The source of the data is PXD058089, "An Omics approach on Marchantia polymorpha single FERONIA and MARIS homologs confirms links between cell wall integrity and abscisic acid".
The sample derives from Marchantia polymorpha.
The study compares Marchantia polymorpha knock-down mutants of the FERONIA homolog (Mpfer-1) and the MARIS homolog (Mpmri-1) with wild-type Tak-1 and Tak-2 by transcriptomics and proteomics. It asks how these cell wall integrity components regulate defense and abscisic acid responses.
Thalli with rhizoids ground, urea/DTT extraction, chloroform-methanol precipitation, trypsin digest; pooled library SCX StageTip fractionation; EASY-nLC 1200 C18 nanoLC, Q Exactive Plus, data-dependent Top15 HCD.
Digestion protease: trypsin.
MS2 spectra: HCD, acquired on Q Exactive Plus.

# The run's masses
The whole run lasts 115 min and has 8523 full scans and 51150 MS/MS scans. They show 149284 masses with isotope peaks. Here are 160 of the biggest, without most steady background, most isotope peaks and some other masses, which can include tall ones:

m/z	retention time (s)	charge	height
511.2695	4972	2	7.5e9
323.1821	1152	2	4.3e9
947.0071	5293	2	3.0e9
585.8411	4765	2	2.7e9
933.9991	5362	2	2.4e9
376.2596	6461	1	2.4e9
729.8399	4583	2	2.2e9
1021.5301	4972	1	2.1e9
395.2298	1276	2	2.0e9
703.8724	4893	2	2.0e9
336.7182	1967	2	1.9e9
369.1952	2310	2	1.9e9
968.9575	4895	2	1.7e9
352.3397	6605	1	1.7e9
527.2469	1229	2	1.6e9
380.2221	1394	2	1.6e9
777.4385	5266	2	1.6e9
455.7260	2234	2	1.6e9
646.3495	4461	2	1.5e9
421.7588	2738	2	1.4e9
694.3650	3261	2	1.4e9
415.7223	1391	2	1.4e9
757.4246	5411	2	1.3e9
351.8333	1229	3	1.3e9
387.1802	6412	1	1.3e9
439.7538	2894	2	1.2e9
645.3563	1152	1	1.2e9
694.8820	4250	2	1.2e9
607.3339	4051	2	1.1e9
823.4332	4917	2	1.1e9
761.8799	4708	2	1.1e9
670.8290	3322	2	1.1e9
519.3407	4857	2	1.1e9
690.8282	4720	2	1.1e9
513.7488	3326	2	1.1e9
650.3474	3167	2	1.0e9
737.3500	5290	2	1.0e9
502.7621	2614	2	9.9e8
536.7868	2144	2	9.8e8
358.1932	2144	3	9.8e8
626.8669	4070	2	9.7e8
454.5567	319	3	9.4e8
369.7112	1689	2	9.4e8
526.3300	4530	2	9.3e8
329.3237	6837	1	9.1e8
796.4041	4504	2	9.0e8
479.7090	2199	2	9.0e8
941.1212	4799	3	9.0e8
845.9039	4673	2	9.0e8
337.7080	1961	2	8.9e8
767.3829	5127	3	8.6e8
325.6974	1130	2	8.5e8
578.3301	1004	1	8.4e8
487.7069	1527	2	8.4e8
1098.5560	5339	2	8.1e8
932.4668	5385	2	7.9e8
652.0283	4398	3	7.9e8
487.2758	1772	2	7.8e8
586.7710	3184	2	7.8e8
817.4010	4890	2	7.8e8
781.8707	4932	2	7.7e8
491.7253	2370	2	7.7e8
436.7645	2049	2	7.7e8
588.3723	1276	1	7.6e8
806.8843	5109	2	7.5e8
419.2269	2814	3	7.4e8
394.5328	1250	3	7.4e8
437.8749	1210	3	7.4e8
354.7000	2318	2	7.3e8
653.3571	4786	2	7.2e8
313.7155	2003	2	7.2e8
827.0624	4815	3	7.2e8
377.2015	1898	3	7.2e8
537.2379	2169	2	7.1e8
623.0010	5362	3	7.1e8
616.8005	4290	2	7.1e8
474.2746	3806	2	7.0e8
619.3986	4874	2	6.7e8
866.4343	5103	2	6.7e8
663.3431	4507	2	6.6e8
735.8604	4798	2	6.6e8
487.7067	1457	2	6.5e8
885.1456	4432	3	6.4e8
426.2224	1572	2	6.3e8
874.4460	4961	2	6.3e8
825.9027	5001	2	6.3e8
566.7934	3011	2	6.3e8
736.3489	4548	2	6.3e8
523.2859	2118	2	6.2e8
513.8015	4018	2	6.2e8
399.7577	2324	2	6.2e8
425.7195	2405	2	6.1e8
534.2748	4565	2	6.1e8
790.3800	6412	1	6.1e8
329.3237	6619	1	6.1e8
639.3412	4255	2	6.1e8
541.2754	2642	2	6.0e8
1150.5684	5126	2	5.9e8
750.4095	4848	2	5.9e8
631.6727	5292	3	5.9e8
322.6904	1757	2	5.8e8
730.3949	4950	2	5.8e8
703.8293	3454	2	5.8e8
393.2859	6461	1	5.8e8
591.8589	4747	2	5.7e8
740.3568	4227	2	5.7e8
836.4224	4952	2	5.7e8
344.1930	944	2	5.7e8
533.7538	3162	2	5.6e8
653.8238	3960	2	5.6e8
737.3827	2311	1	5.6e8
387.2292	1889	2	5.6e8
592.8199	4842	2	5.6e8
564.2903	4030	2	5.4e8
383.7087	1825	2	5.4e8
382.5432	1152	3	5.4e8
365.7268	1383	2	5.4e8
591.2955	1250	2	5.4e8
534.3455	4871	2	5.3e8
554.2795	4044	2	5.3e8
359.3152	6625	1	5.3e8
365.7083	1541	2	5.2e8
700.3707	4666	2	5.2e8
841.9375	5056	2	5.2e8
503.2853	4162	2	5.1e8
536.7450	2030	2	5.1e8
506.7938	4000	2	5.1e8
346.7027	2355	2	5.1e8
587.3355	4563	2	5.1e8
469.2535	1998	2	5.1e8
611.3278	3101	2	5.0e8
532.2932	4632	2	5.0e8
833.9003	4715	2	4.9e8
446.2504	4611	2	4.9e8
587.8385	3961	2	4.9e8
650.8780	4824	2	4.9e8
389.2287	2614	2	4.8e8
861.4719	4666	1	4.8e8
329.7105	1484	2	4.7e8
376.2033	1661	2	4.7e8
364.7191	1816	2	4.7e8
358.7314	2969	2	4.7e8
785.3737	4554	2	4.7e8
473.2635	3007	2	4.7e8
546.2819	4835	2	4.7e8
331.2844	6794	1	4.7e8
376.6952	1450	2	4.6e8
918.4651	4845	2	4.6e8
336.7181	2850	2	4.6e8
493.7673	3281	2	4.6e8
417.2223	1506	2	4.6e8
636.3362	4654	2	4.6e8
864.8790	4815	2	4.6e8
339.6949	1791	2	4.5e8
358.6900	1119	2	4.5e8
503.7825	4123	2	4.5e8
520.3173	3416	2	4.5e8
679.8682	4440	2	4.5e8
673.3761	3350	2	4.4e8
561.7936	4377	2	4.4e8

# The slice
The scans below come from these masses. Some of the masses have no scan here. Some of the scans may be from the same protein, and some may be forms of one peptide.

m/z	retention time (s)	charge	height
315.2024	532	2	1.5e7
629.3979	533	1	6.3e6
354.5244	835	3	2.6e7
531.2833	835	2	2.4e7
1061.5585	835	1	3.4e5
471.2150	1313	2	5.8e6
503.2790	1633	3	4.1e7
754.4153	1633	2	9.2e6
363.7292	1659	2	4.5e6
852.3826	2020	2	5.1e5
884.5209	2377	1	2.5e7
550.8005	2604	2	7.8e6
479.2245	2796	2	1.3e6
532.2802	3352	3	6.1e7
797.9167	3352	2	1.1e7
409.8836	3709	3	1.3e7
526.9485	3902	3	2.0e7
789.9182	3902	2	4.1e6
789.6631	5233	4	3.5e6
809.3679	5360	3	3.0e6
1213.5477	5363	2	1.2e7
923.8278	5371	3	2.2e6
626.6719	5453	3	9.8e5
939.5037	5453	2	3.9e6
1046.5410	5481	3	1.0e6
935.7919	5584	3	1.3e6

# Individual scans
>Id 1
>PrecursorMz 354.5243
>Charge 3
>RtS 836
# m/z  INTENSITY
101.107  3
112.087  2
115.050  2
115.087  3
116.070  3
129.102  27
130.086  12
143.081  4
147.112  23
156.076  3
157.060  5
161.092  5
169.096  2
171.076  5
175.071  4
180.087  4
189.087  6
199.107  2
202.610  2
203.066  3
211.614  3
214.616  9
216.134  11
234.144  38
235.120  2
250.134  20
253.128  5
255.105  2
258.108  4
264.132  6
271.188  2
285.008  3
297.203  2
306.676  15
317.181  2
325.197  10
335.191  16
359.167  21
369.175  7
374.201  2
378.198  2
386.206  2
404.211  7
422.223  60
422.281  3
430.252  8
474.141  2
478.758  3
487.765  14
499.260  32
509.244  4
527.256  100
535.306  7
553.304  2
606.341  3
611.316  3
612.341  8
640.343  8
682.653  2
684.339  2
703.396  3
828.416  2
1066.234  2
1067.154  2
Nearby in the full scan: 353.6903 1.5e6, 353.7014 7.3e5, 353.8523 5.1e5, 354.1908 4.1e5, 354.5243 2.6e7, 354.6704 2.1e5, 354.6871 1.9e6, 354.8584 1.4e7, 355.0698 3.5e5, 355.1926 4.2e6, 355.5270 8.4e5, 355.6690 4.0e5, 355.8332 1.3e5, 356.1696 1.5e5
Peak assignments:
* 527.256 = b5
* 422.223 = y4
* 234.144 = y2
* 499.260 = a5
* 129.102 = y1-H2O
* 147.112 = y1
* 359.167 = b3
* 335.191 = y3
* 487.765 = y9^2
* 130.086 = y1-NH3
* 216.134 = y2-H2O
* 325.197 = int RPA
* 640.343 = b6
* 612.341 = a6
* 430.252 = y8^2
* 535.306 = y5
* 404.211 = y4-H2O
* 264.132 = b5^2
* 189.087 = int ST
* 171.076 = int ST-H2O
* 161.092 = int ST-CO
* 180.087 = b3^2
* 175.071 = a2
* 509.244 = b5-H2O
* 211.614 = y4^2
* 606.341 = y6
* 478.758 = y9-H2O^2
* 101.107 = imm K
* 703.396 = y7
* 203.066 = b2
* 828.416 = b8
* 169.096 = int PA
* 202.610 = y4-H2O^2
* 112.087 = imm R-NH3
* 317.181 = y3-H2O
ID: SDRPAISTSK (0.99)

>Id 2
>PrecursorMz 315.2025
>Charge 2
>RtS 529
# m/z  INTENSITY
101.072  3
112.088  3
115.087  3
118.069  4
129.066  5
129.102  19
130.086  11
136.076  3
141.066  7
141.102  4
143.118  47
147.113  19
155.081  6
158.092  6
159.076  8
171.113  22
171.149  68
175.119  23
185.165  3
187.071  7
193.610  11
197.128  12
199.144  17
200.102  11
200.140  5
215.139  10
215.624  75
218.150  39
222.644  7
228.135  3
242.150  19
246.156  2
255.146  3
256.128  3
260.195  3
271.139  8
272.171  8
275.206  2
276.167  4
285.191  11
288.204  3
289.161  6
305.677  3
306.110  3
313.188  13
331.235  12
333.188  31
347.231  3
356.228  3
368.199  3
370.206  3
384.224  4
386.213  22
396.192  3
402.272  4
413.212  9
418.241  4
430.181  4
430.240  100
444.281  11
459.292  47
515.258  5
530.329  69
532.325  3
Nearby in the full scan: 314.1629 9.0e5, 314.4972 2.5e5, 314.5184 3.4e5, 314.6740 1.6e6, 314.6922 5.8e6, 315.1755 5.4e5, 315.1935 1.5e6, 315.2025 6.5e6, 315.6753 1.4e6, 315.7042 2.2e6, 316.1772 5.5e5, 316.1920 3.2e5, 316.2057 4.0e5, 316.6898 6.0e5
Peak assignments:
* 530.329 = y6
* 459.292 = y5
* 143.118 = a2
* 218.150 = y2
* 171.113 = b2
* 147.113 = y1
* 129.102 = y1-H2O
* 242.150 = int GAI
* 313.188 = int AGAI
* 331.235 = y3
* 200.102 = int AGA
* 130.086 = y1-NH3
* 200.140 = a3
* 402.272 = y4
* 228.135 = b3
ID: VAGAIAK (0.95)

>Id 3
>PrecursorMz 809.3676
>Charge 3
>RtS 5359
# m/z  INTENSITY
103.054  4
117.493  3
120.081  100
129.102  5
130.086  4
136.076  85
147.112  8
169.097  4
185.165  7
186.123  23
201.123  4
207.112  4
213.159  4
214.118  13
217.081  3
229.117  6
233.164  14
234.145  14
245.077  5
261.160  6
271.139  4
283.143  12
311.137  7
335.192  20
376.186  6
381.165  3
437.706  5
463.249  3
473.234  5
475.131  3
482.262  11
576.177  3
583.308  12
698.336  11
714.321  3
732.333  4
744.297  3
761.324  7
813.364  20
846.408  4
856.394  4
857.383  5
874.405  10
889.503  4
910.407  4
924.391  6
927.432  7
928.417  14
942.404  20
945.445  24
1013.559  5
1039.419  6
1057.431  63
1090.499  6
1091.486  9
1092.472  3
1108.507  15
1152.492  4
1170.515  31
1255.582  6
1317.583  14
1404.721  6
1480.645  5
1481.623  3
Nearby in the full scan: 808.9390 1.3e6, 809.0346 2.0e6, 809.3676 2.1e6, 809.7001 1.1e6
Peak assignments:
* 120.081 = imm F
* 136.076 = imm Y
* 1057.431 = y9
* 1170.515 = y10
* 945.445 = b11
* 186.123 = a2
* 813.364 = y7
* 942.404 = y8
* 335.192 = y3
* 1108.507 = b12
* 233.164 = int FL-CO
* 234.145 = y2
* 928.417 = b11-NH3
* 1317.583 = y11
* 214.118 = b2
* 283.143 = int YF-CO
* 583.308 = y5
* 482.262 = y4
* 698.336 = y6
* 874.405 = b10
* 1091.486 = b12-NH3
* 147.112 = y1
* 311.137 = int YF
* 927.432 = b11-H2O
* 761.324 = b9
* 376.186 = int FLD
* 1039.419 = y9-H2O
* 229.117 = int LD
* 261.160 = int FL
* 924.391 = y8-H2O
* 1255.582 = b13
* 1090.499 = b12-H2O
* 129.102 = y1-H2O
* 857.383 = b10-NH3
* 1480.645 = y12
* 245.077 = int DE
* 271.139 = b3
* 201.123 = int LD-CO
* 130.086 = y1-NH3
* 856.394 = b10-H2O
* 846.408 = a10
* 217.081 = int DT
* 475.131 = int DEDD
* 744.297 = b9-NH3
ID: NVGAGM[Oxidation]TGGLAYFLDEDDTFTSK with an M+1 precursor (0.99)

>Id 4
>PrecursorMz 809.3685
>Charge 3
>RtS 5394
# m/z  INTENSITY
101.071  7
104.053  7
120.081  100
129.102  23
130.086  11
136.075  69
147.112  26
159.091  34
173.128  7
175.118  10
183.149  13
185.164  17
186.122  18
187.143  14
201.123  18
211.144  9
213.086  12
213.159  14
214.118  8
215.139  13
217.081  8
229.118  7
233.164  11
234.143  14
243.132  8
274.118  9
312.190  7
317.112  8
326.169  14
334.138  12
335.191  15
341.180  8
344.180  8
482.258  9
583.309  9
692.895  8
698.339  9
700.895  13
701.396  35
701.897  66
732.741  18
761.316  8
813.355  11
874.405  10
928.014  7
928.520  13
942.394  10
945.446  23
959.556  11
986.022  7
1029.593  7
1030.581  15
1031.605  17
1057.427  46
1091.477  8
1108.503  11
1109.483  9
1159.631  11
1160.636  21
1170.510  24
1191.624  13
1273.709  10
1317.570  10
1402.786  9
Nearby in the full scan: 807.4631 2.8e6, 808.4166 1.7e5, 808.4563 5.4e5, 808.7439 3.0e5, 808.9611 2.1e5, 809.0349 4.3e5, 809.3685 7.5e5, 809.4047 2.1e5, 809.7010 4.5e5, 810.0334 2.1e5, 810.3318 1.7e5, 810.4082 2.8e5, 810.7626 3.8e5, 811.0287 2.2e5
Peak assignments:
* 120.081 = imm F
* 136.075 = imm Y
* 1057.427 = y9
* 147.112 = y1
* 1170.510 = y10
* 945.446 = b11
* 129.102 = y1-H2O
* 201.123 = int LD-CO
* 186.122 = a2
* 335.191 = y3
* 234.143 = y2
* 813.355 = y7
* 130.086 = y1-NH3
* 1108.503 = b12
* 942.394 = y8
* 1317.570 = y11
* 874.405 = b10
* 583.309 = y5
* 482.258 = y4
* 698.339 = y6
* 1091.477 = b12-NH3
* 761.316 = b9
* 217.081 = int DT
* 214.118 = b2
* 229.118 = int LD
* 104.053 = imm M
ID: NVGAGM[Oxidation]TGGLAYFLDEDDTFTSK with an M+1 precursor (0.99)

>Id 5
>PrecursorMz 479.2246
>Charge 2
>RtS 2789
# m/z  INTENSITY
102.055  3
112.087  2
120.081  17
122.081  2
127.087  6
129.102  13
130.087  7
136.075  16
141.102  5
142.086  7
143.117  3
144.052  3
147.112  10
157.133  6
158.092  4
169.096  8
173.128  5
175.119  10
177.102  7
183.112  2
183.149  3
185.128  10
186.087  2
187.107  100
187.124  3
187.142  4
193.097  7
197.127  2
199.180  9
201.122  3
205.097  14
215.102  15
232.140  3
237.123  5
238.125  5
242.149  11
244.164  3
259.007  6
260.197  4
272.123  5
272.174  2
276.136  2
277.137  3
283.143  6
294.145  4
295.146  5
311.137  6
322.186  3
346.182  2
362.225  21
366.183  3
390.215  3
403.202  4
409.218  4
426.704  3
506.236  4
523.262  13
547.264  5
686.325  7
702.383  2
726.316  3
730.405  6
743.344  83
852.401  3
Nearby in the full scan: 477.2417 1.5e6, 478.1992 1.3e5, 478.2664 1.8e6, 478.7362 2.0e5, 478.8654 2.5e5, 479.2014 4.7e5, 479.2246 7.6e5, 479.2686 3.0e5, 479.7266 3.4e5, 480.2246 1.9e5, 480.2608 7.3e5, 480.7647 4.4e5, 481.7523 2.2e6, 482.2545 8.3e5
Peak assignments:
* 187.107 = a2
* 743.344 = y6
* 120.081 = imm F
* 136.075 = imm Y
* 215.102 = b2
* 523.262 = y4
* 175.119 = y1
* 686.325 = y5
* 272.123 = b3
* 409.218 = y3
* 158.092 = y1-NH3
* 506.236 = y4-NH3
* 726.316 = y6-NH3
* 322.186 = y2
* 112.087 = imm R-NH3
ID: DVGYNSFR (0.99)

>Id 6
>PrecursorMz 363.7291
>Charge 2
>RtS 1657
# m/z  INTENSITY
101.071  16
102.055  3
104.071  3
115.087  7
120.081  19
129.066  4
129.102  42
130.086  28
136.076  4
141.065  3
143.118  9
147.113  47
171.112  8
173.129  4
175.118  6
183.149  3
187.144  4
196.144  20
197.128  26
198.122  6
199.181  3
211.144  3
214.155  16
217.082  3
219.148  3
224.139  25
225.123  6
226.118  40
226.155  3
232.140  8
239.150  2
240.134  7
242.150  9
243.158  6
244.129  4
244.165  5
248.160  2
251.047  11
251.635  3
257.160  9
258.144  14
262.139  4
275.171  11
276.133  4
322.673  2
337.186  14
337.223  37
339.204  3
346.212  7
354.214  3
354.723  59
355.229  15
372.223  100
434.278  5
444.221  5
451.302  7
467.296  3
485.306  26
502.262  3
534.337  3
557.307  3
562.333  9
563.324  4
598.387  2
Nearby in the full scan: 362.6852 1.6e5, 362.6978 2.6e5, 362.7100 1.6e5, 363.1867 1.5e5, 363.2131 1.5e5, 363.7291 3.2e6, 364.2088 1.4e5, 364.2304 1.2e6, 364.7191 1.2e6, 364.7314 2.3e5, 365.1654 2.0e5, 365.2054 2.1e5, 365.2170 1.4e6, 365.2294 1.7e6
Peak assignments:
* 354.723 = prec-H2O^2
* 147.113 = y1
* 129.102 = y1-H2O
* 130.086 = y1-NH3
* 485.306 = y5
* 224.139 = b3-H2O
* 214.155 = a3
* 101.071 = a2
* 258.144 = y3-NH3
* 275.171 = y3
* 562.333 = b7-H2O
* 242.150 = b3
* 257.160 = y3-H2O
* 243.158 = y5^2
* 434.278 = b5-H2O
* 129.066 = b2
* 339.204 = b4
* 598.387 = y6
ID: GALPLAGK (0.40); or AGIQLPK (0.10); or none of these (0.50)

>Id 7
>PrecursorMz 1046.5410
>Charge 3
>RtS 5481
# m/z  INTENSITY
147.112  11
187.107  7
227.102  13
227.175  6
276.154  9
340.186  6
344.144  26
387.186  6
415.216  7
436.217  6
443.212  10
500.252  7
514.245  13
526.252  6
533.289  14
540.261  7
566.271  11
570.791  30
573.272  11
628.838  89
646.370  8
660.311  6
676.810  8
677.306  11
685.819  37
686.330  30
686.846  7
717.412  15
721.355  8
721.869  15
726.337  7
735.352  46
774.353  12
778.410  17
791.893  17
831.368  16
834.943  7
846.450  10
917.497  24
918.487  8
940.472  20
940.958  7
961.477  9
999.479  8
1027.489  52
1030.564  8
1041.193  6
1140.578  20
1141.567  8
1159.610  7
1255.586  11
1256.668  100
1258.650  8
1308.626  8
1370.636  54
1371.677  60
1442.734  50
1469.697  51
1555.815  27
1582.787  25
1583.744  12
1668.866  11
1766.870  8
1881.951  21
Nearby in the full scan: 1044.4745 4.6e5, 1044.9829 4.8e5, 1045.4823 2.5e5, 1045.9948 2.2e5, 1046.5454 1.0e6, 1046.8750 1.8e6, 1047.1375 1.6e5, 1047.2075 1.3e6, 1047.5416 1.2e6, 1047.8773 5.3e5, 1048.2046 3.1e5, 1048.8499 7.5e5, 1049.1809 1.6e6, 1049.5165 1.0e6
Peak assignments:
* 1256.668 = y11
* 628.838 = y11^2
* 1371.677 = y12
* 1370.636 = b13
* 1027.489 = b10
* 1469.697 = b14
* 1442.734 = y13
* 735.352 = b14^2
* 685.819 = b13^2
* 570.791 = b11^2
* 1555.815 = y14
* 344.144 = int LDD
* 1582.787 = b15
* 917.497 = y8
* 1881.951 = b18
* 1140.578 = b11
* 778.410 = y14^2
* 791.893 = b15^2
* 831.368 = b8
* 721.869 = y13^2
* 717.412 = y6
* 533.289 = y4
* 514.245 = b10^2
* 227.102 = int PE
* 774.353 = b7
* 1255.586 = b12
* 573.272 = b5
* 147.112 = y1
* 677.306 = b13-NH3^2
* 846.450 = y7
* 443.212 = int VLDD
* 276.154 = y2
* 1030.564 = y9
* 646.370 = y5
* 676.810 = b13-H2O^2
* 726.337 = b14-H2O^2
* 834.943 = y15^2
* 1159.610 = y10
* 540.261 = int PVLDD
* 415.216 = y7-NH3^2
* 340.186 = int PEI
* 387.186 = y3-H2O
* 227.175 = int IL
* 436.217 = b4
* 660.311 = b6
ID: [Gln->pyro-Glu]-QQPVHSNGPVLDDVILADPEIAEAIKEEK (0.99)

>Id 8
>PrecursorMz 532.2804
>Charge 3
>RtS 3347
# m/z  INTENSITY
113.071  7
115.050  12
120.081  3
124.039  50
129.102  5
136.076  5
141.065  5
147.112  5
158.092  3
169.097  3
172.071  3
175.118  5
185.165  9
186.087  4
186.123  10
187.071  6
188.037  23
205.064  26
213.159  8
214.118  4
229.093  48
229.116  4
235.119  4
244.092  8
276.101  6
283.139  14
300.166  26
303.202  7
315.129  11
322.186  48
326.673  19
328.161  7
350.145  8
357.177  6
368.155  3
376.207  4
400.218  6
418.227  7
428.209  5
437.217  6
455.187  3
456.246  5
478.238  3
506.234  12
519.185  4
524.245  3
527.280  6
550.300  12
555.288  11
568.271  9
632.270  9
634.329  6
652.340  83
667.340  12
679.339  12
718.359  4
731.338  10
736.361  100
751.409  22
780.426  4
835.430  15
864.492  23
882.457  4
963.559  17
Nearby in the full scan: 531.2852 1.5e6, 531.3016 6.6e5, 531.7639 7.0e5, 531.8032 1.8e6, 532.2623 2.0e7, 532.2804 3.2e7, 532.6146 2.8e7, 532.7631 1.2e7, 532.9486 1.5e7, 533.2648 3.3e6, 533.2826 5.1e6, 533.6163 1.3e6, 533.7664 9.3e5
Peak assignments:
* 652.340 = y6
* 205.064 = b2
* 864.492 = y8
* 751.409 = y7
* 326.673 = y6^2
* 963.559 = y9
* 506.234 = int PHDGV
* 667.340 = b8-CH4SO
* 315.129 = int AGGE
* 555.288 = y5
* 731.338 = b8
* 568.271 = b7-CH4SO
* 632.270 = b7
* 350.145 = int PHD
* 244.092 = int GGE
* 418.227 = y4
* 303.202 = y3
* 400.218 = y4-H2O
* 634.329 = y6-H2O
* 276.101 = b3
* 357.177 = int GGEI
* 147.112 = y1
* 129.102 = y1-H2O
* 141.065 = b2-CH4SO
* 376.207 = y7^2
* 519.185 = b6
* 780.426 = b9-CH4SO
* 186.087 = int AGG
* 455.187 = b6-CH4SO
ID: GM[Oxidation]AGGEIVIVPHDGVK (0.99)

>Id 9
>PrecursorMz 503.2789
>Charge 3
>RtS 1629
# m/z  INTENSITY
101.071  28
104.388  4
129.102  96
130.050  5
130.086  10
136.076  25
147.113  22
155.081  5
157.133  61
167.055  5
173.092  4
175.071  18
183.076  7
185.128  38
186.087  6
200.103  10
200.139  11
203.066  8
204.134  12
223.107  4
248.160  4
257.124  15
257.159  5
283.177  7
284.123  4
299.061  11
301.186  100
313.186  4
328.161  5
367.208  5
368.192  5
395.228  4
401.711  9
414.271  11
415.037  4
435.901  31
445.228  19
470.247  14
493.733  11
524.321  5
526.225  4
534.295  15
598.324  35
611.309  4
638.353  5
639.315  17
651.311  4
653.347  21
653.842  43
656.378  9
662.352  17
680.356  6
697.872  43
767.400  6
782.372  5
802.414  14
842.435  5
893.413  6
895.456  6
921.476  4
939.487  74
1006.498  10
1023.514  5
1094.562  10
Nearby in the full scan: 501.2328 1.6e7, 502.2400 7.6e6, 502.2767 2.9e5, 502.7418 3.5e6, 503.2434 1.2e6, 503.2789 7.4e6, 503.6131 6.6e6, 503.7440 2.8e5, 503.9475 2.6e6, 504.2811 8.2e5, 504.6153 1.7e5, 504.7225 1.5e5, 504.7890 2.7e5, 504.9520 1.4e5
Peak assignments:
* 301.186 = y3
* 129.102 = y1-H2O
* 939.487 = y10
* 157.133 = a2
* 697.872 = y15^2
* 653.842 = y14-NH3^2
* 185.128 = b2
* 598.324 = y13^2
* 101.071 = imm Q
* 147.113 = y1
* 653.347 = y14-H2O^2
* 662.352 = y14^2
* 257.124 = int AQG
* 534.295 = y11^2
* 470.247 = y10^2
* 204.134 = y2
* 414.271 = y4
* 200.139 = int AK
* 130.086 = y1-NH3
* 1094.562 = b12
* 200.103 = int AQ
* 656.378 = y7
* 283.177 = y3-H2O
* 767.400 = y8-H2O
* 186.087 = int QG
* 328.161 = int AQGA
* 257.159 = int GAK
* 842.435 = y9
* 155.081 = int PG
* 313.186 = b3
* 526.225 = int PGEGGQ
* 921.476 = y10-H2O
* 284.123 = int PGE
ID: IAQGAKPGEGGQLPGK (0.99)

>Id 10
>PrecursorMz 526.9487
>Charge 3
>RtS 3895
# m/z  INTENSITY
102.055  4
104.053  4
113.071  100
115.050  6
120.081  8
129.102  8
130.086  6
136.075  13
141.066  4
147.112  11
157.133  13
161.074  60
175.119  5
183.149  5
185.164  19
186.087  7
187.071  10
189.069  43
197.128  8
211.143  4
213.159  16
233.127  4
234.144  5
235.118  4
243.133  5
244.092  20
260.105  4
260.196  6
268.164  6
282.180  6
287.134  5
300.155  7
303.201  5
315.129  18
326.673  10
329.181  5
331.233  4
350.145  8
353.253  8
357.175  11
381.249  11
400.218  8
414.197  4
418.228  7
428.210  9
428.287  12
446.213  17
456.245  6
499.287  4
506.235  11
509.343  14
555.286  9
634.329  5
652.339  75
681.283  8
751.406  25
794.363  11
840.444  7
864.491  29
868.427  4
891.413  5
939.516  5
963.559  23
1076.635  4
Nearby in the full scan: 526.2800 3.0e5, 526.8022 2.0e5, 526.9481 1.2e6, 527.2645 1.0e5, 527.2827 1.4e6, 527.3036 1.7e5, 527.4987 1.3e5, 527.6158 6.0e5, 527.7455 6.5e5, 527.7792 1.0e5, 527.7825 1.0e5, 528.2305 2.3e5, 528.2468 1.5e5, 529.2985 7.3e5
Compared with scan 8, the neutral mass is about 16.00 Da lighter. Shared peaks include that scan's y3, y4, y5, y6, y6^2, y7, y8 and y9. Shifted by that mass: scan 8's b2 to 189.069, b3 to 260.105.
Peak assignments:
* 652.339 = y6
* 161.074 = a2
* 189.069 = b2
* 864.491 = y8
* 751.406 = y7
* 963.559 = y9
* 244.092 = int GGE
* 185.164 = int IV-CO
* 315.129 = int AGGE
* 213.159 = int IV
* 506.235 = int PHDGV
* 357.175 = int GGEI
* 147.112 = y1
* 326.673 = y6^2
* 187.071 = int GE
* 555.286 = y5
* 350.145 = int PHD
* 129.102 = y1-H2O
* 400.218 = y4-H2O
* 197.128 = int VP
* 300.155 = int GEI
* 418.228 = y4
* 186.087 = int AGG
* 130.086 = y1-NH3
* 115.050 = int GG
* 303.201 = y3
* 634.329 = y6-H2O
* 243.133 = int EI
* 1076.635 = y10
* 102.055 = imm E
* 235.118 = int PH
* 260.105 = b3
* 104.053 = imm M
ID: GMAGGEIVIVPHDGVK (0.99)

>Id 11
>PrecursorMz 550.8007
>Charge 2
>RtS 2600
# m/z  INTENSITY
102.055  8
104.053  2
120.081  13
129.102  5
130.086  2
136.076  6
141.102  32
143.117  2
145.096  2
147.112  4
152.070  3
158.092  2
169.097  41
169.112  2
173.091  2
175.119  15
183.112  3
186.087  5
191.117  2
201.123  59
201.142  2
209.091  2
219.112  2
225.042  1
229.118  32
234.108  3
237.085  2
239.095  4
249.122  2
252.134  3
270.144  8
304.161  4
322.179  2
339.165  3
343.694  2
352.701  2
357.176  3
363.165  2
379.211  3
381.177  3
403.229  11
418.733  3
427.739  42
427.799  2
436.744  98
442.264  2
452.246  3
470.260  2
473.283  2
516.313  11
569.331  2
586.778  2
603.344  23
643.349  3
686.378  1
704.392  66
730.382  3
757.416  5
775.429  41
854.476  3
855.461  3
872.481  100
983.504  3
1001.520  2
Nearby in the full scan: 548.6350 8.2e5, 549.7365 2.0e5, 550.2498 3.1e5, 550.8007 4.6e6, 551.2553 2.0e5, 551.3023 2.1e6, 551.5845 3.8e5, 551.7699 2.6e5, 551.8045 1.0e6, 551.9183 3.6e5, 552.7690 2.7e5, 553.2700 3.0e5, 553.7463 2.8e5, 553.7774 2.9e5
Peak assignments:
* 872.481 = y8
* 436.744 = y8^2
* 704.392 = y6
* 201.123 = a2
* 427.739 = y8-H2O^2
* 169.097 = int PA
* 775.429 = y7
* 229.118 = b2
* 141.102 = int PA-CO
* 603.344 = y5
* 175.119 = y1
* 403.229 = y3
* 516.313 = y4
* 270.144 = int PAT
* 102.055 = imm E
* 757.416 = y7-H2O
* 304.161 = y2
* 379.211 = y7-H2O^2
* 854.476 = y8-H2O
* 357.176 = int PATS
* 855.461 = y8-NH3
* 252.134 = int PAT-H2O
* 173.091 = int AT
* 470.260 = int PATSI
* 352.701 = y6^2
* 145.096 = int AT-CO
* 1001.520 = y9
* 343.694 = y6-H2O^2
* 569.331 = int PATSIV
* 158.092 = y1-NH3
* 686.378 = y6-H2O
ID: VEPATSIVER (0.99)

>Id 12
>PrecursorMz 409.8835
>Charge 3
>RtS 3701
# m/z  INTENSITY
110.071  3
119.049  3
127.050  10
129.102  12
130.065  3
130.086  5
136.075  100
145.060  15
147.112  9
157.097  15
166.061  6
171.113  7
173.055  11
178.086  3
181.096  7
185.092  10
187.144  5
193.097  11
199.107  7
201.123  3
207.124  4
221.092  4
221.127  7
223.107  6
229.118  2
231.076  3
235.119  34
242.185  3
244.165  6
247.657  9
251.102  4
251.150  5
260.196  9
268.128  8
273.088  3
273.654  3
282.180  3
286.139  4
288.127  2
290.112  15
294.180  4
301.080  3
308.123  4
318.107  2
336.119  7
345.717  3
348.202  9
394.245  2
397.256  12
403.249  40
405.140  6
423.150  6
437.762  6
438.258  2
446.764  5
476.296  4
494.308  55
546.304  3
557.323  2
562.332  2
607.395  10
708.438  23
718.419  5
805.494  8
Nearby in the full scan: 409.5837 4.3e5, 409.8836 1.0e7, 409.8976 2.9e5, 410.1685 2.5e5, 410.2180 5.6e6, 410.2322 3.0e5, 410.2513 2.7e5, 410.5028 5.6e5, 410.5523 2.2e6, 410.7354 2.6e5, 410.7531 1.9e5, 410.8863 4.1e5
Peak assignments:
* 136.075 = imm Y
* 494.308 = y4
* 403.249 = y7^2
* 235.119 = int PH
* 708.438 = y6
* 157.097 = int SP-CO
* 145.060 = a2
* 129.102 = y1-H2O
* 397.256 = y3
* 193.097 = int GY-CO
* 173.055 = b2
* 607.395 = y5
* 185.092 = int SP
* 348.202 = int LPH
* 147.112 = y1
* 247.657 = y4^2
* 260.196 = y2
* 805.494 = y7
* 268.128 = int SPT-H2O
* 336.119 = b3
* 171.113 = int PT-CO
* 181.096 = int PT-H2O
* 199.107 = int PT
* 223.107 = int YS-CO
* 405.140 = b4-H2O
* 437.762 = y8-H2O^2
* 423.150 = b4
* 251.150 = int HL
* 130.086 = y1-NH3
* 446.764 = y8^2
* 251.102 = int YS
* 476.296 = y4-H2O
* 221.092 = int GY
* 286.139 = int SPT
* 308.123 = a3
* 207.124 = int PH-CO
* 110.071 = imm H
* 546.304 = int PTLPH
* 345.717 = y6-H2O^2
* 242.185 = y2-H2O
* 318.107 = b3-H2O
* 394.245 = y7-H2O^2
ID: DGYSPTLPHLK (0.99)

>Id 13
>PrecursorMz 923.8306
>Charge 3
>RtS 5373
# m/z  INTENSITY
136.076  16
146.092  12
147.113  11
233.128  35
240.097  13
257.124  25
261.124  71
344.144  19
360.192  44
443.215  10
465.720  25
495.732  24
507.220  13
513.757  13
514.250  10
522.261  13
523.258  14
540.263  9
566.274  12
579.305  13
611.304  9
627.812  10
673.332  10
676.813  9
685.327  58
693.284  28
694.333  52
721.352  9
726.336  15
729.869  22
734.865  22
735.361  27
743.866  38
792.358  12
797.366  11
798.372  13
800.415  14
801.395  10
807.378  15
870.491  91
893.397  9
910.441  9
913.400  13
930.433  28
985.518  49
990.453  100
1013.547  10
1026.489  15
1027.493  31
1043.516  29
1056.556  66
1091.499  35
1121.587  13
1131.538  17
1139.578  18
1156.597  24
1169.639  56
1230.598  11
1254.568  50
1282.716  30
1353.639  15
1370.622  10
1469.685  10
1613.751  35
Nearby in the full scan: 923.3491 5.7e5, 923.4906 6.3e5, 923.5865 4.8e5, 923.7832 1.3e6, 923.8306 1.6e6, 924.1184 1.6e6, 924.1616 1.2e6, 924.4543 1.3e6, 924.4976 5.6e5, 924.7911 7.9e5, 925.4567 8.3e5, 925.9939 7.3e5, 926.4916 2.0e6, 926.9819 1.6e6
Peak assignments:
* 870.491 = y8
* 1056.556 = y10
* 685.327 = b13-H2O^2
* 1169.639 = y11
* 694.333 = b13^2
* 985.518 = y9
* 743.866 = b14^2
* 1027.493 = b10-NH3
* 1282.716 = y12
* 735.361 = b14-NH3^2
* 257.124 = b2
* 734.865 = b14-H2O^2
* 344.144 = int LDD
* 800.415 = b15^2
* 240.097 = b2-NH3
* 513.757 = b10-H2O^2
* 579.305 = b11^2
* 147.113 = y1
* 443.215 = int VLDD
* 1370.622 = b13-NH3
* 627.812 = b12-H2O^2
* 514.250 = b10-NH3^2
* 540.263 = int PVLDD
* 611.304 = int PEIAEA
ID: QQPVHSNGPVLDDVILADPEIAEAIK with an M+1 precursor (0.90)

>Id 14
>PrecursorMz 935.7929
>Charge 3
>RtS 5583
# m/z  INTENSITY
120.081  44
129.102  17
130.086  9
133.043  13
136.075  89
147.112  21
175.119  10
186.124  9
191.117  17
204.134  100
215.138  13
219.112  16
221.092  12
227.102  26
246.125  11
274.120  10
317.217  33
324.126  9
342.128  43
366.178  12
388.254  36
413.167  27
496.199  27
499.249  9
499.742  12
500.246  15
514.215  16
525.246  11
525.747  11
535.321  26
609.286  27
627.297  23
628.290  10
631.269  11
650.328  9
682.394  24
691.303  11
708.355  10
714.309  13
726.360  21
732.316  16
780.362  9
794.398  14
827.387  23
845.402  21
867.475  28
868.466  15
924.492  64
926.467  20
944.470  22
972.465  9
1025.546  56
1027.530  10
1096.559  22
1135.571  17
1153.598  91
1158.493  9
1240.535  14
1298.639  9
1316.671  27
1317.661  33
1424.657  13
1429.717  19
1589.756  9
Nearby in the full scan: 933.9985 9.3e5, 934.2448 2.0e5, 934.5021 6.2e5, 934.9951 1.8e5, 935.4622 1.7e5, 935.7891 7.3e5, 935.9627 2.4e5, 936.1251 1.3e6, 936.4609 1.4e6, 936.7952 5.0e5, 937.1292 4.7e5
Peak assignments:
* 204.134 = y2
* 1153.598 = y12
* 136.075 = imm Y
* 924.492 = y9
* 1025.546 = y10
* 120.081 = imm F
* 342.128 = int PED
* 388.254 = y4
* 317.217 = y3
* 867.475 = y8
* 413.167 = int APED
* 1316.671 = y13
* 535.321 = y5
* 227.102 = int PE
* 682.394 = y6
* 627.297 = int PEDATI
* 827.387 = b8-H2O
* 944.470 = b9
* 845.402 = b8
* 147.112 = y1
* 926.467 = b9-H2O
* 129.102 = y1-H2O
* 191.117 = a2
* 732.316 = b7
* 514.215 = int PEDAT
* 219.112 = b2
* 215.138 = int TI
* 714.309 = b7-H2O
* 133.043 = imm C(cam)
* 221.092 = int YG
* 366.178 = int FFA
* 246.125 = int C[Carbamidomethyl]L-CO
* 631.269 = b6
* 274.120 = int C[Carbamidomethyl]L
* 972.465 = y19-NH3^2
* 650.328 = y13-NH3^2
* 186.124 = y2-H2O
* 130.086 = y1-NH3
* 1589.756 = y15
* 1298.639 = y13-H2O
ID: FAPEDATIVGNTC[Carbamidomethyl]LYGATGGQFFALGK (0.99)

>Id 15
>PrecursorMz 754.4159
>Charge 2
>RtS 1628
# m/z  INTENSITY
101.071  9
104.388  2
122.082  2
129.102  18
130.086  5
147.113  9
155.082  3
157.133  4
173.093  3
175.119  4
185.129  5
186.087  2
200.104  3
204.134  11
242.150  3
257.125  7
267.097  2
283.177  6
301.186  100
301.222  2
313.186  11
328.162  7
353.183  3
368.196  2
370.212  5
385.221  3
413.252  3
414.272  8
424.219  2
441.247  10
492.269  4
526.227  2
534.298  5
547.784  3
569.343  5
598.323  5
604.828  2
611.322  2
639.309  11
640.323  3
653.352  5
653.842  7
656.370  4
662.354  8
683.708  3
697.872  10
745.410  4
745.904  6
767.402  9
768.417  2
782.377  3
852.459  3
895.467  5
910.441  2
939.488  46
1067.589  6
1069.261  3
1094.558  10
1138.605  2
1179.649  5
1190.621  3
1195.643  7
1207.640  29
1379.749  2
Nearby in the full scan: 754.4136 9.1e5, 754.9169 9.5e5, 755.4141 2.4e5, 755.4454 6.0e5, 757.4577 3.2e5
Same neutral mass as scan 9, at another charge and at about the same time. Recurring here: scan 9's y3, y4, y7, y10, y11^2, y13^2, y14^2 and y15^2.
Peak assignments:
* 301.186 = y3
* 939.488 = y10
* 1207.640 = b13
* 129.102 = y1-H2O
* 313.186 = b3
* 204.134 = y2
* 1094.558 = b12
* 441.247 = b5
* 697.872 = y15^2
* 101.071 = imm Q
* 767.402 = y8-H2O
* 147.113 = y1
* 414.272 = y4
* 662.354 = y14^2
* 653.842 = y14-NH3^2
* 257.125 = int AQG
* 328.162 = int AQGA
* 1195.643 = y13
* 283.177 = y3-H2O
* 745.904 = prec-NH3^2
* 1067.589 = y11
* 534.298 = y11^2
* 130.086 = y1-NH3
* 598.323 = y13^2
* 569.343 = b6
* 1179.649 = a13
* 185.129 = b2
* 370.212 = b4
* 653.352 = y14-H2O^2
* 745.410 = prec-H2O^2
* 157.133 = a2
* 656.370 = y7
* 385.221 = int QGAK
* 413.252 = a5
* 200.104 = int AQ
* 852.459 = b9
* 242.150 = int QL
* 547.784 = b12^2
* 155.082 = int PG
* 353.183 = b4-NH3
* 1190.621 = b13-NH3
* 526.227 = int PGEGGQ
* 424.219 = b5-NH3
* 186.087 = int QG
ID: IAQGAKPGEGGQLPGK (0.99)

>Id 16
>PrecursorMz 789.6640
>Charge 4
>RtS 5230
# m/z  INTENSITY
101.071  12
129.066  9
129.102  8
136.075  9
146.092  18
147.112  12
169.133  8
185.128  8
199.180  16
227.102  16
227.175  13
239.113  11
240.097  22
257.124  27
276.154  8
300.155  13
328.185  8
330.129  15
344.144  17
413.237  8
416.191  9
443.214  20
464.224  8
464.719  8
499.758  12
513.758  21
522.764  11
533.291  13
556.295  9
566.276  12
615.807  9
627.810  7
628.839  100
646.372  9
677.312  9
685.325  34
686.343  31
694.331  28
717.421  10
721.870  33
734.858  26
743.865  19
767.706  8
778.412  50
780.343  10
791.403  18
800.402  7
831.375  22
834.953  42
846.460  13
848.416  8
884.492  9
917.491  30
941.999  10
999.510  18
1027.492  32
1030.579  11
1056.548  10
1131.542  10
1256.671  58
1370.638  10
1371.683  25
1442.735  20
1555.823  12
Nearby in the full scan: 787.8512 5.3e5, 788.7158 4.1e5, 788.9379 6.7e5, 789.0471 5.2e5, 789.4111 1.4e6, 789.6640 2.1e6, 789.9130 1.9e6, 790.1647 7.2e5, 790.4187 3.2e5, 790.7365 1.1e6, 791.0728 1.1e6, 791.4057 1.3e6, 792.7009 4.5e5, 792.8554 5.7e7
Peak assignments:
* 628.839 = y11^2
* 1256.671 = y11
* 778.412 = y14^2
* 834.953 = y15^2
* 685.325 = b13-H2O^2
* 721.870 = y13^2
* 1027.492 = b10-NH3
* 686.343 = y12^2
* 917.491 = y8
* 694.331 = b13^2
* 257.124 = b2
* 734.858 = b14-H2O^2
* 1371.683 = y12
* 240.097 = b2-NH3
* 831.375 = b8-NH3
* 513.758 = b10-H2O^2
* 1442.735 = y13
* 443.214 = int VLDD
* 743.865 = b14^2
* 999.510 = y18^2
* 791.403 = b15-H2O^2
* 344.144 = int LDD
* 199.180 = int IL-CO
* 227.102 = int PE
* 330.129 = int DDV
* 846.460 = y7
* 300.155 = int LAD
* 533.291 = y4
* 227.175 = int IL
* 147.112 = y1
* 101.071 = a1
* 1555.823 = y14
* 239.113 = b2-H2O
* 1030.579 = y9
* 522.764 = b10^2
* 1370.638 = b13-NH3
* 717.421 = y6
* 941.999 = y17^2
* 416.191 = b8-NH3^2
* 884.492 = y16^2
* 646.372 = y5
* 413.237 = int ILAD
* 129.102 = y1-H2O
* 276.154 = y2
* 328.185 = int VLD
* 464.224 = b9-H2O^2
* 464.719 = b9-NH3^2
* 185.128 = int LA
* 627.810 = b12-H2O^2
* 800.402 = b15^2
ID: QQPVHSNGPVLDDVILADPEIAEAIKEEK with an M+1 precursor (0.99)

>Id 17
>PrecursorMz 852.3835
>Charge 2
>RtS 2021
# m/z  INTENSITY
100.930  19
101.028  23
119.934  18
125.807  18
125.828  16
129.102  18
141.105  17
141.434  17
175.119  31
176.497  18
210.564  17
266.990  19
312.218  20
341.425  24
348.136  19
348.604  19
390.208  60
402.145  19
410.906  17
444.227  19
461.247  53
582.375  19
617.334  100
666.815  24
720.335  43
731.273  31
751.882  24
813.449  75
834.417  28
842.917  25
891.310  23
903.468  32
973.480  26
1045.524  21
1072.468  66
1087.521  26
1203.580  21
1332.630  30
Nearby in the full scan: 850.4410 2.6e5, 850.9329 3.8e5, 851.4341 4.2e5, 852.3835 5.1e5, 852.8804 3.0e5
Peak assignments:
* 617.334 = y6
* 813.449 = y8
* 390.208 = y3
* 461.247 = y4
* 720.335 = y13^2
* 731.273 = b6
* 175.119 = y1
* 973.480 = y9
* 1087.521 = y10
* 891.310 = b7
* 402.145 = b3
* 444.227 = y4-NH3
ID: IC[Trioxidation]HTNNC[Carbamidomethyl]PVGVASQR (0.90)

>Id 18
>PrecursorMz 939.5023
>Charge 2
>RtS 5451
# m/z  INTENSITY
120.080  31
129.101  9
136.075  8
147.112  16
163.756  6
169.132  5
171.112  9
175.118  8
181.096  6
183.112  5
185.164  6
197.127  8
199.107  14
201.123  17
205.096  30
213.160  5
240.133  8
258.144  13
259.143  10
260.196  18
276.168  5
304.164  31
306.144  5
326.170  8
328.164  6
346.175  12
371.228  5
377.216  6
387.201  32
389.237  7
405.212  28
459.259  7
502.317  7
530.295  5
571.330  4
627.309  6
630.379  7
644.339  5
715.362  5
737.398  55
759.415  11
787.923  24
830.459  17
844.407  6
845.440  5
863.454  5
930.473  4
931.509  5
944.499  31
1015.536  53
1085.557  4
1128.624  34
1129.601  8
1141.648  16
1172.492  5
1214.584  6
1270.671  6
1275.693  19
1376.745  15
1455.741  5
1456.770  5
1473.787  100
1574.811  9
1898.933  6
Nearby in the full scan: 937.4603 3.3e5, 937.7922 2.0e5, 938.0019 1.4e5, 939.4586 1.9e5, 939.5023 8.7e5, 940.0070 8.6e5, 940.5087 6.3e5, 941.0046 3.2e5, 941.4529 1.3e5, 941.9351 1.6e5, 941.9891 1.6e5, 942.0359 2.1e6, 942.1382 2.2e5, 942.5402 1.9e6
Peak assignments:
* 1473.787 = y13
* 737.398 = y13^2
* 1015.536 = y9
* 1128.624 = y10
* 387.201 = b4-H2O
* 304.164 = b3
* 944.499 = y8
* 120.080 = imm F
* 205.096 = b2
* 405.212 = b4
* 787.923 = y14^2
* 1275.693 = y11
* 260.196 = y2
* 201.123 = int VT
* 830.459 = y7
* 147.112 = y1
* 1376.745 = y12
* 199.107 = int TP
* 258.144 = int GVT
* 346.175 = int PTF
* 759.415 = y6
* 171.112 = int TP-CO
* 129.101 = y1-H2O
* 240.133 = int GVT-H2O
* 459.259 = int PTFL
* 389.237 = y3
* 630.379 = y5
* 502.317 = y4
* 328.164 = int PTF-H2O
* 377.216 = a4
* 181.096 = int TP-H2O
* 183.112 = int VT-H2O
* 371.228 = y3-H2O
* 1456.770 = y13-NH3
* 276.168 = a3
* 530.295 = int PTFLA
* 863.454 = b8
* 644.339 = int PTFLAN
ID: FGVTPTFLANAEQLEIK (0.99)

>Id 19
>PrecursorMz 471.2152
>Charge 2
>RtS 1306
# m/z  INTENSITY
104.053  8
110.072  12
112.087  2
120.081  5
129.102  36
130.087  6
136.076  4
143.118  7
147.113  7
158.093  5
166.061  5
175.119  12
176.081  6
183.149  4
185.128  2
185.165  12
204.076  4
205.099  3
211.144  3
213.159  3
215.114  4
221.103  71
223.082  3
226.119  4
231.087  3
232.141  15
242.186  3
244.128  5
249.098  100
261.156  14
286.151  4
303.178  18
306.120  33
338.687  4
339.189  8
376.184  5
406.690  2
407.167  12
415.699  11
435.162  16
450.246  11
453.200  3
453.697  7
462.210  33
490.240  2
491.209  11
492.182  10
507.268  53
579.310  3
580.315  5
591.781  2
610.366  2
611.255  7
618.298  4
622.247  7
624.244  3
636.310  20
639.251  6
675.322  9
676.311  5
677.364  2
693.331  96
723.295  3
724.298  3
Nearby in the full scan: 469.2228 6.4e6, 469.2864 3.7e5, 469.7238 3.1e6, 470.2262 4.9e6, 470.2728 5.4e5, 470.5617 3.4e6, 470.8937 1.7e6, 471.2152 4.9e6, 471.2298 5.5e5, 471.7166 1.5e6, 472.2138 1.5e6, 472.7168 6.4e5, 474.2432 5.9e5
Peak assignments:
* 249.098 = b2
* 693.331 = y7
* 221.103 = a2
* 507.268 = y5
* 462.210 = prec-H2O^2
* 306.120 = b3
* 636.310 = y6
* 303.178 = y3
* 435.162 = b4
* 232.141 = y2
* 110.072 = imm H
* 407.167 = a4
* 175.119 = y1
* 415.699 = y8^2
* 450.246 = y4
* 492.182 = b5
* 675.322 = y7-H2O
* 611.255 = a6
* 639.251 = b6
* 158.093 = y1-NH3
* 120.081 = imm F
* 676.311 = y7-NH3
* 215.114 = y2-NH3
* 286.151 = y3-NH3
* 618.298 = y6-H2O
* 205.099 = int GF
* 231.087 = b2-H2O
* 112.087 = imm R-NH3
* 406.690 = y8-H2O^2
* 490.240 = y5-NH3
ID: [Gln->pyro-Glu]-QHGEGFAGR (0.99)
Likely co-fragmented peptide: VLKDETTMDDNK (3+), giving y1 147.113, b2 213.159, y2 261.156, y3 376.184, y4 491.209, y5 622.247, y6 723.295

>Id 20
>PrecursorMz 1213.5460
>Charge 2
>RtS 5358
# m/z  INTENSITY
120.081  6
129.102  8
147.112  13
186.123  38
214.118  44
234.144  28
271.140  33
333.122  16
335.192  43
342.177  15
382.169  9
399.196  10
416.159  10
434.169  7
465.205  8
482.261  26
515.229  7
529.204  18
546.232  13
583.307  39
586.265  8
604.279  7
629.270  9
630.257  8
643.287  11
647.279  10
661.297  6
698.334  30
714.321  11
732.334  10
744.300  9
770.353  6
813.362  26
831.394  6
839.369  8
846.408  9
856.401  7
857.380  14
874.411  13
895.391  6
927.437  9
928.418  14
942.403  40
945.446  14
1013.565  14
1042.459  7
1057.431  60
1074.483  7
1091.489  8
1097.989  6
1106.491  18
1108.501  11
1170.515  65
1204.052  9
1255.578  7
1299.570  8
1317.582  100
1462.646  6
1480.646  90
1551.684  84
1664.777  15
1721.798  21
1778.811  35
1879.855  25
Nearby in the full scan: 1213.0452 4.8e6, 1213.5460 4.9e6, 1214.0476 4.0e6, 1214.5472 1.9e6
Peak assignments:
* 1317.582 = y11
* 1480.646 = y12
* 1551.684 = y13
* 1170.515 = y10
* 1057.431 = y9
* 214.118 = b2
* 335.192 = y3
* 942.403 = y8
* 583.307 = y5
* 186.123 = a2
* 1778.811 = y16
* 271.140 = b3
* 698.334 = y6
* 234.144 = y2
* 813.362 = y7
* 482.261 = y4
* 1879.855 = y17
* 1721.798 = y15
* 529.204 = b6-NH3
* 1106.491 = y21^2
* 333.122 = int GAGM[Oxidation]
* 342.177 = b4
* 1664.777 = y14
* 945.446 = b11
* 928.418 = b11-NH3
* 857.380 = b10-NH3
* 546.232 = b6
* 874.411 = b10
* 147.112 = y1
* 1108.501 = b12
* 647.279 = b7
* 399.196 = b5
* 629.270 = b7-H2O
* 382.169 = b5-NH3
* 846.408 = a10
* 744.300 = b9-NH3
* 927.437 = b11-H2O
* 630.257 = b7-NH3
* 129.102 = y1-H2O
* 1091.489 = b12-NH3
* 1299.570 = y11-H2O
* 1042.459 = y19^2
* 1255.578 = b13
* 856.401 = b10-H2O
* 1462.646 = y12-H2O
* 120.081 = imm F
ID: NVGAGM[Oxidation]TGGLAYFLDEDDTFTSK with an M+1 precursor (0.99)

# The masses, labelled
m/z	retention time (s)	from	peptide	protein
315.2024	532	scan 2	VAGAIAK	glutamate synthase (ferredoxin) (A0A176VWF3)
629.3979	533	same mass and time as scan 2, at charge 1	VAGAIAK	glutamate synthase (ferredoxin) (A0A176VWF3)
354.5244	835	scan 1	SDRPAISTSK	glutamate synthase (ferredoxin) (A0A176VWF3)
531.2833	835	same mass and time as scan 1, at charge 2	SDRPAISTSK	glutamate synthase (ferredoxin) (A0A176VWF3)
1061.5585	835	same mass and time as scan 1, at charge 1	SDRPAISTSK	glutamate synthase (ferredoxin) (A0A176VWF3)
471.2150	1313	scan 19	[Gln->pyro-Glu]-QHGEGFAGR	glutamate synthase (ferredoxin) (A0A176VWF3)
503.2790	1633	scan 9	IAQGAKPGEGGQLPGK	glutamate synthase (ferredoxin) (A0A176VWF3)
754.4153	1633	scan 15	IAQGAKPGEGGQLPGK	glutamate synthase (ferredoxin) (A0A176VWF3)
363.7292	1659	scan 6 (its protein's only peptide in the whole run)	GALPLAGK (only a guess)	Uncharacterized protein (A0AAF6BFK6), if the peptide is right (rests on one peptide)
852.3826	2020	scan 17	IC[Trioxidation]HTNNC[Carbamidomethyl]PVGVASQR	glutamate synthase (ferredoxin) (A0A176VWF3)
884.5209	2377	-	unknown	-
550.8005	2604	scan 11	VEPATSIVER	glutamate synthase (ferredoxin) (A0A176VWF3)
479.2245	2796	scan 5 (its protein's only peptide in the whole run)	DVGYNSFR	alpha-amylase (A0A176WJ74) (rests on one peptide)
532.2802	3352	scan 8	GM[Oxidation]AGGEIVIVPHDGVK	glutamate synthase (ferredoxin) (A0A176VWF3)
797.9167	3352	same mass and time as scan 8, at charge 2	GM[Oxidation]AGGEIVIVPHDGVK	glutamate synthase (ferredoxin) (A0A176VWF3)
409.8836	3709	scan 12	DGYSPTLPHLK	glutamate synthase (ferredoxin) (A0A176VWF3)
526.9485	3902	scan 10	GMAGGEIVIVPHDGVK	glutamate synthase (ferredoxin) (A0A176VWF3)
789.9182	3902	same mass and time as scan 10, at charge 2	GMAGGEIVIVPHDGVK	glutamate synthase (ferredoxin) (A0A176VWF3)
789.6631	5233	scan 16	QQPVHSNGPVLDDVILADPEIAEAIKEEK with an M+1 precursor	glutamate synthase (ferredoxin) (A0A176VWF3)
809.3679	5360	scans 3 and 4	NVGAGM[Oxidation]TGGLAYFLDEDDTFTSK with an M+1 precursor	glutamate synthase (ferredoxin) (A0A176VWF3)
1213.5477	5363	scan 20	NVGAGM[Oxidation]TGGLAYFLDEDDTFTSK with an M+1 precursor	glutamate synthase (ferredoxin) (A0A176VWF3)
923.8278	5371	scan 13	QQPVHSNGPVLDDVILADPEIAEAIK with an M+1 precursor	glutamate synthase (ferredoxin) (A0A176VWF3)
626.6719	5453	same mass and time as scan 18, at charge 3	FGVTPTFLANAEQLEIK	glutamate synthase (ferredoxin) (A0A176VWF3)
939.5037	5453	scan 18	FGVTPTFLANAEQLEIK	glutamate synthase (ferredoxin) (A0A176VWF3)
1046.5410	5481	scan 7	[Gln->pyro-Glu]-QQPVHSNGPVLDDVILADPEIAEAIKEEK	glutamate synthase (ferredoxin) (A0A176VWF3)
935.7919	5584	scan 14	FAPEDATIVGNTC[Carbamidomethyl]LYGATGGQFFALGK	glutamate synthase (ferredoxin) (A0A176VWF3)

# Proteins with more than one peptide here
- Scans 1, 2, 3, 4, 7, 8, 9, 10, 11, 12, 13, 14, 15, 16, 17, 18, 19 and 20: 13 peptides of glutamate synthase (ferredoxin) (AXG93_3217s1470, A0A176VWF3). These scans cover residues 972-991, 1041-1051, 1071-1103, 1263-1277, 1358-1386, 1405-1420, 1456-1498 and 1539-1561 of its 1641 residues.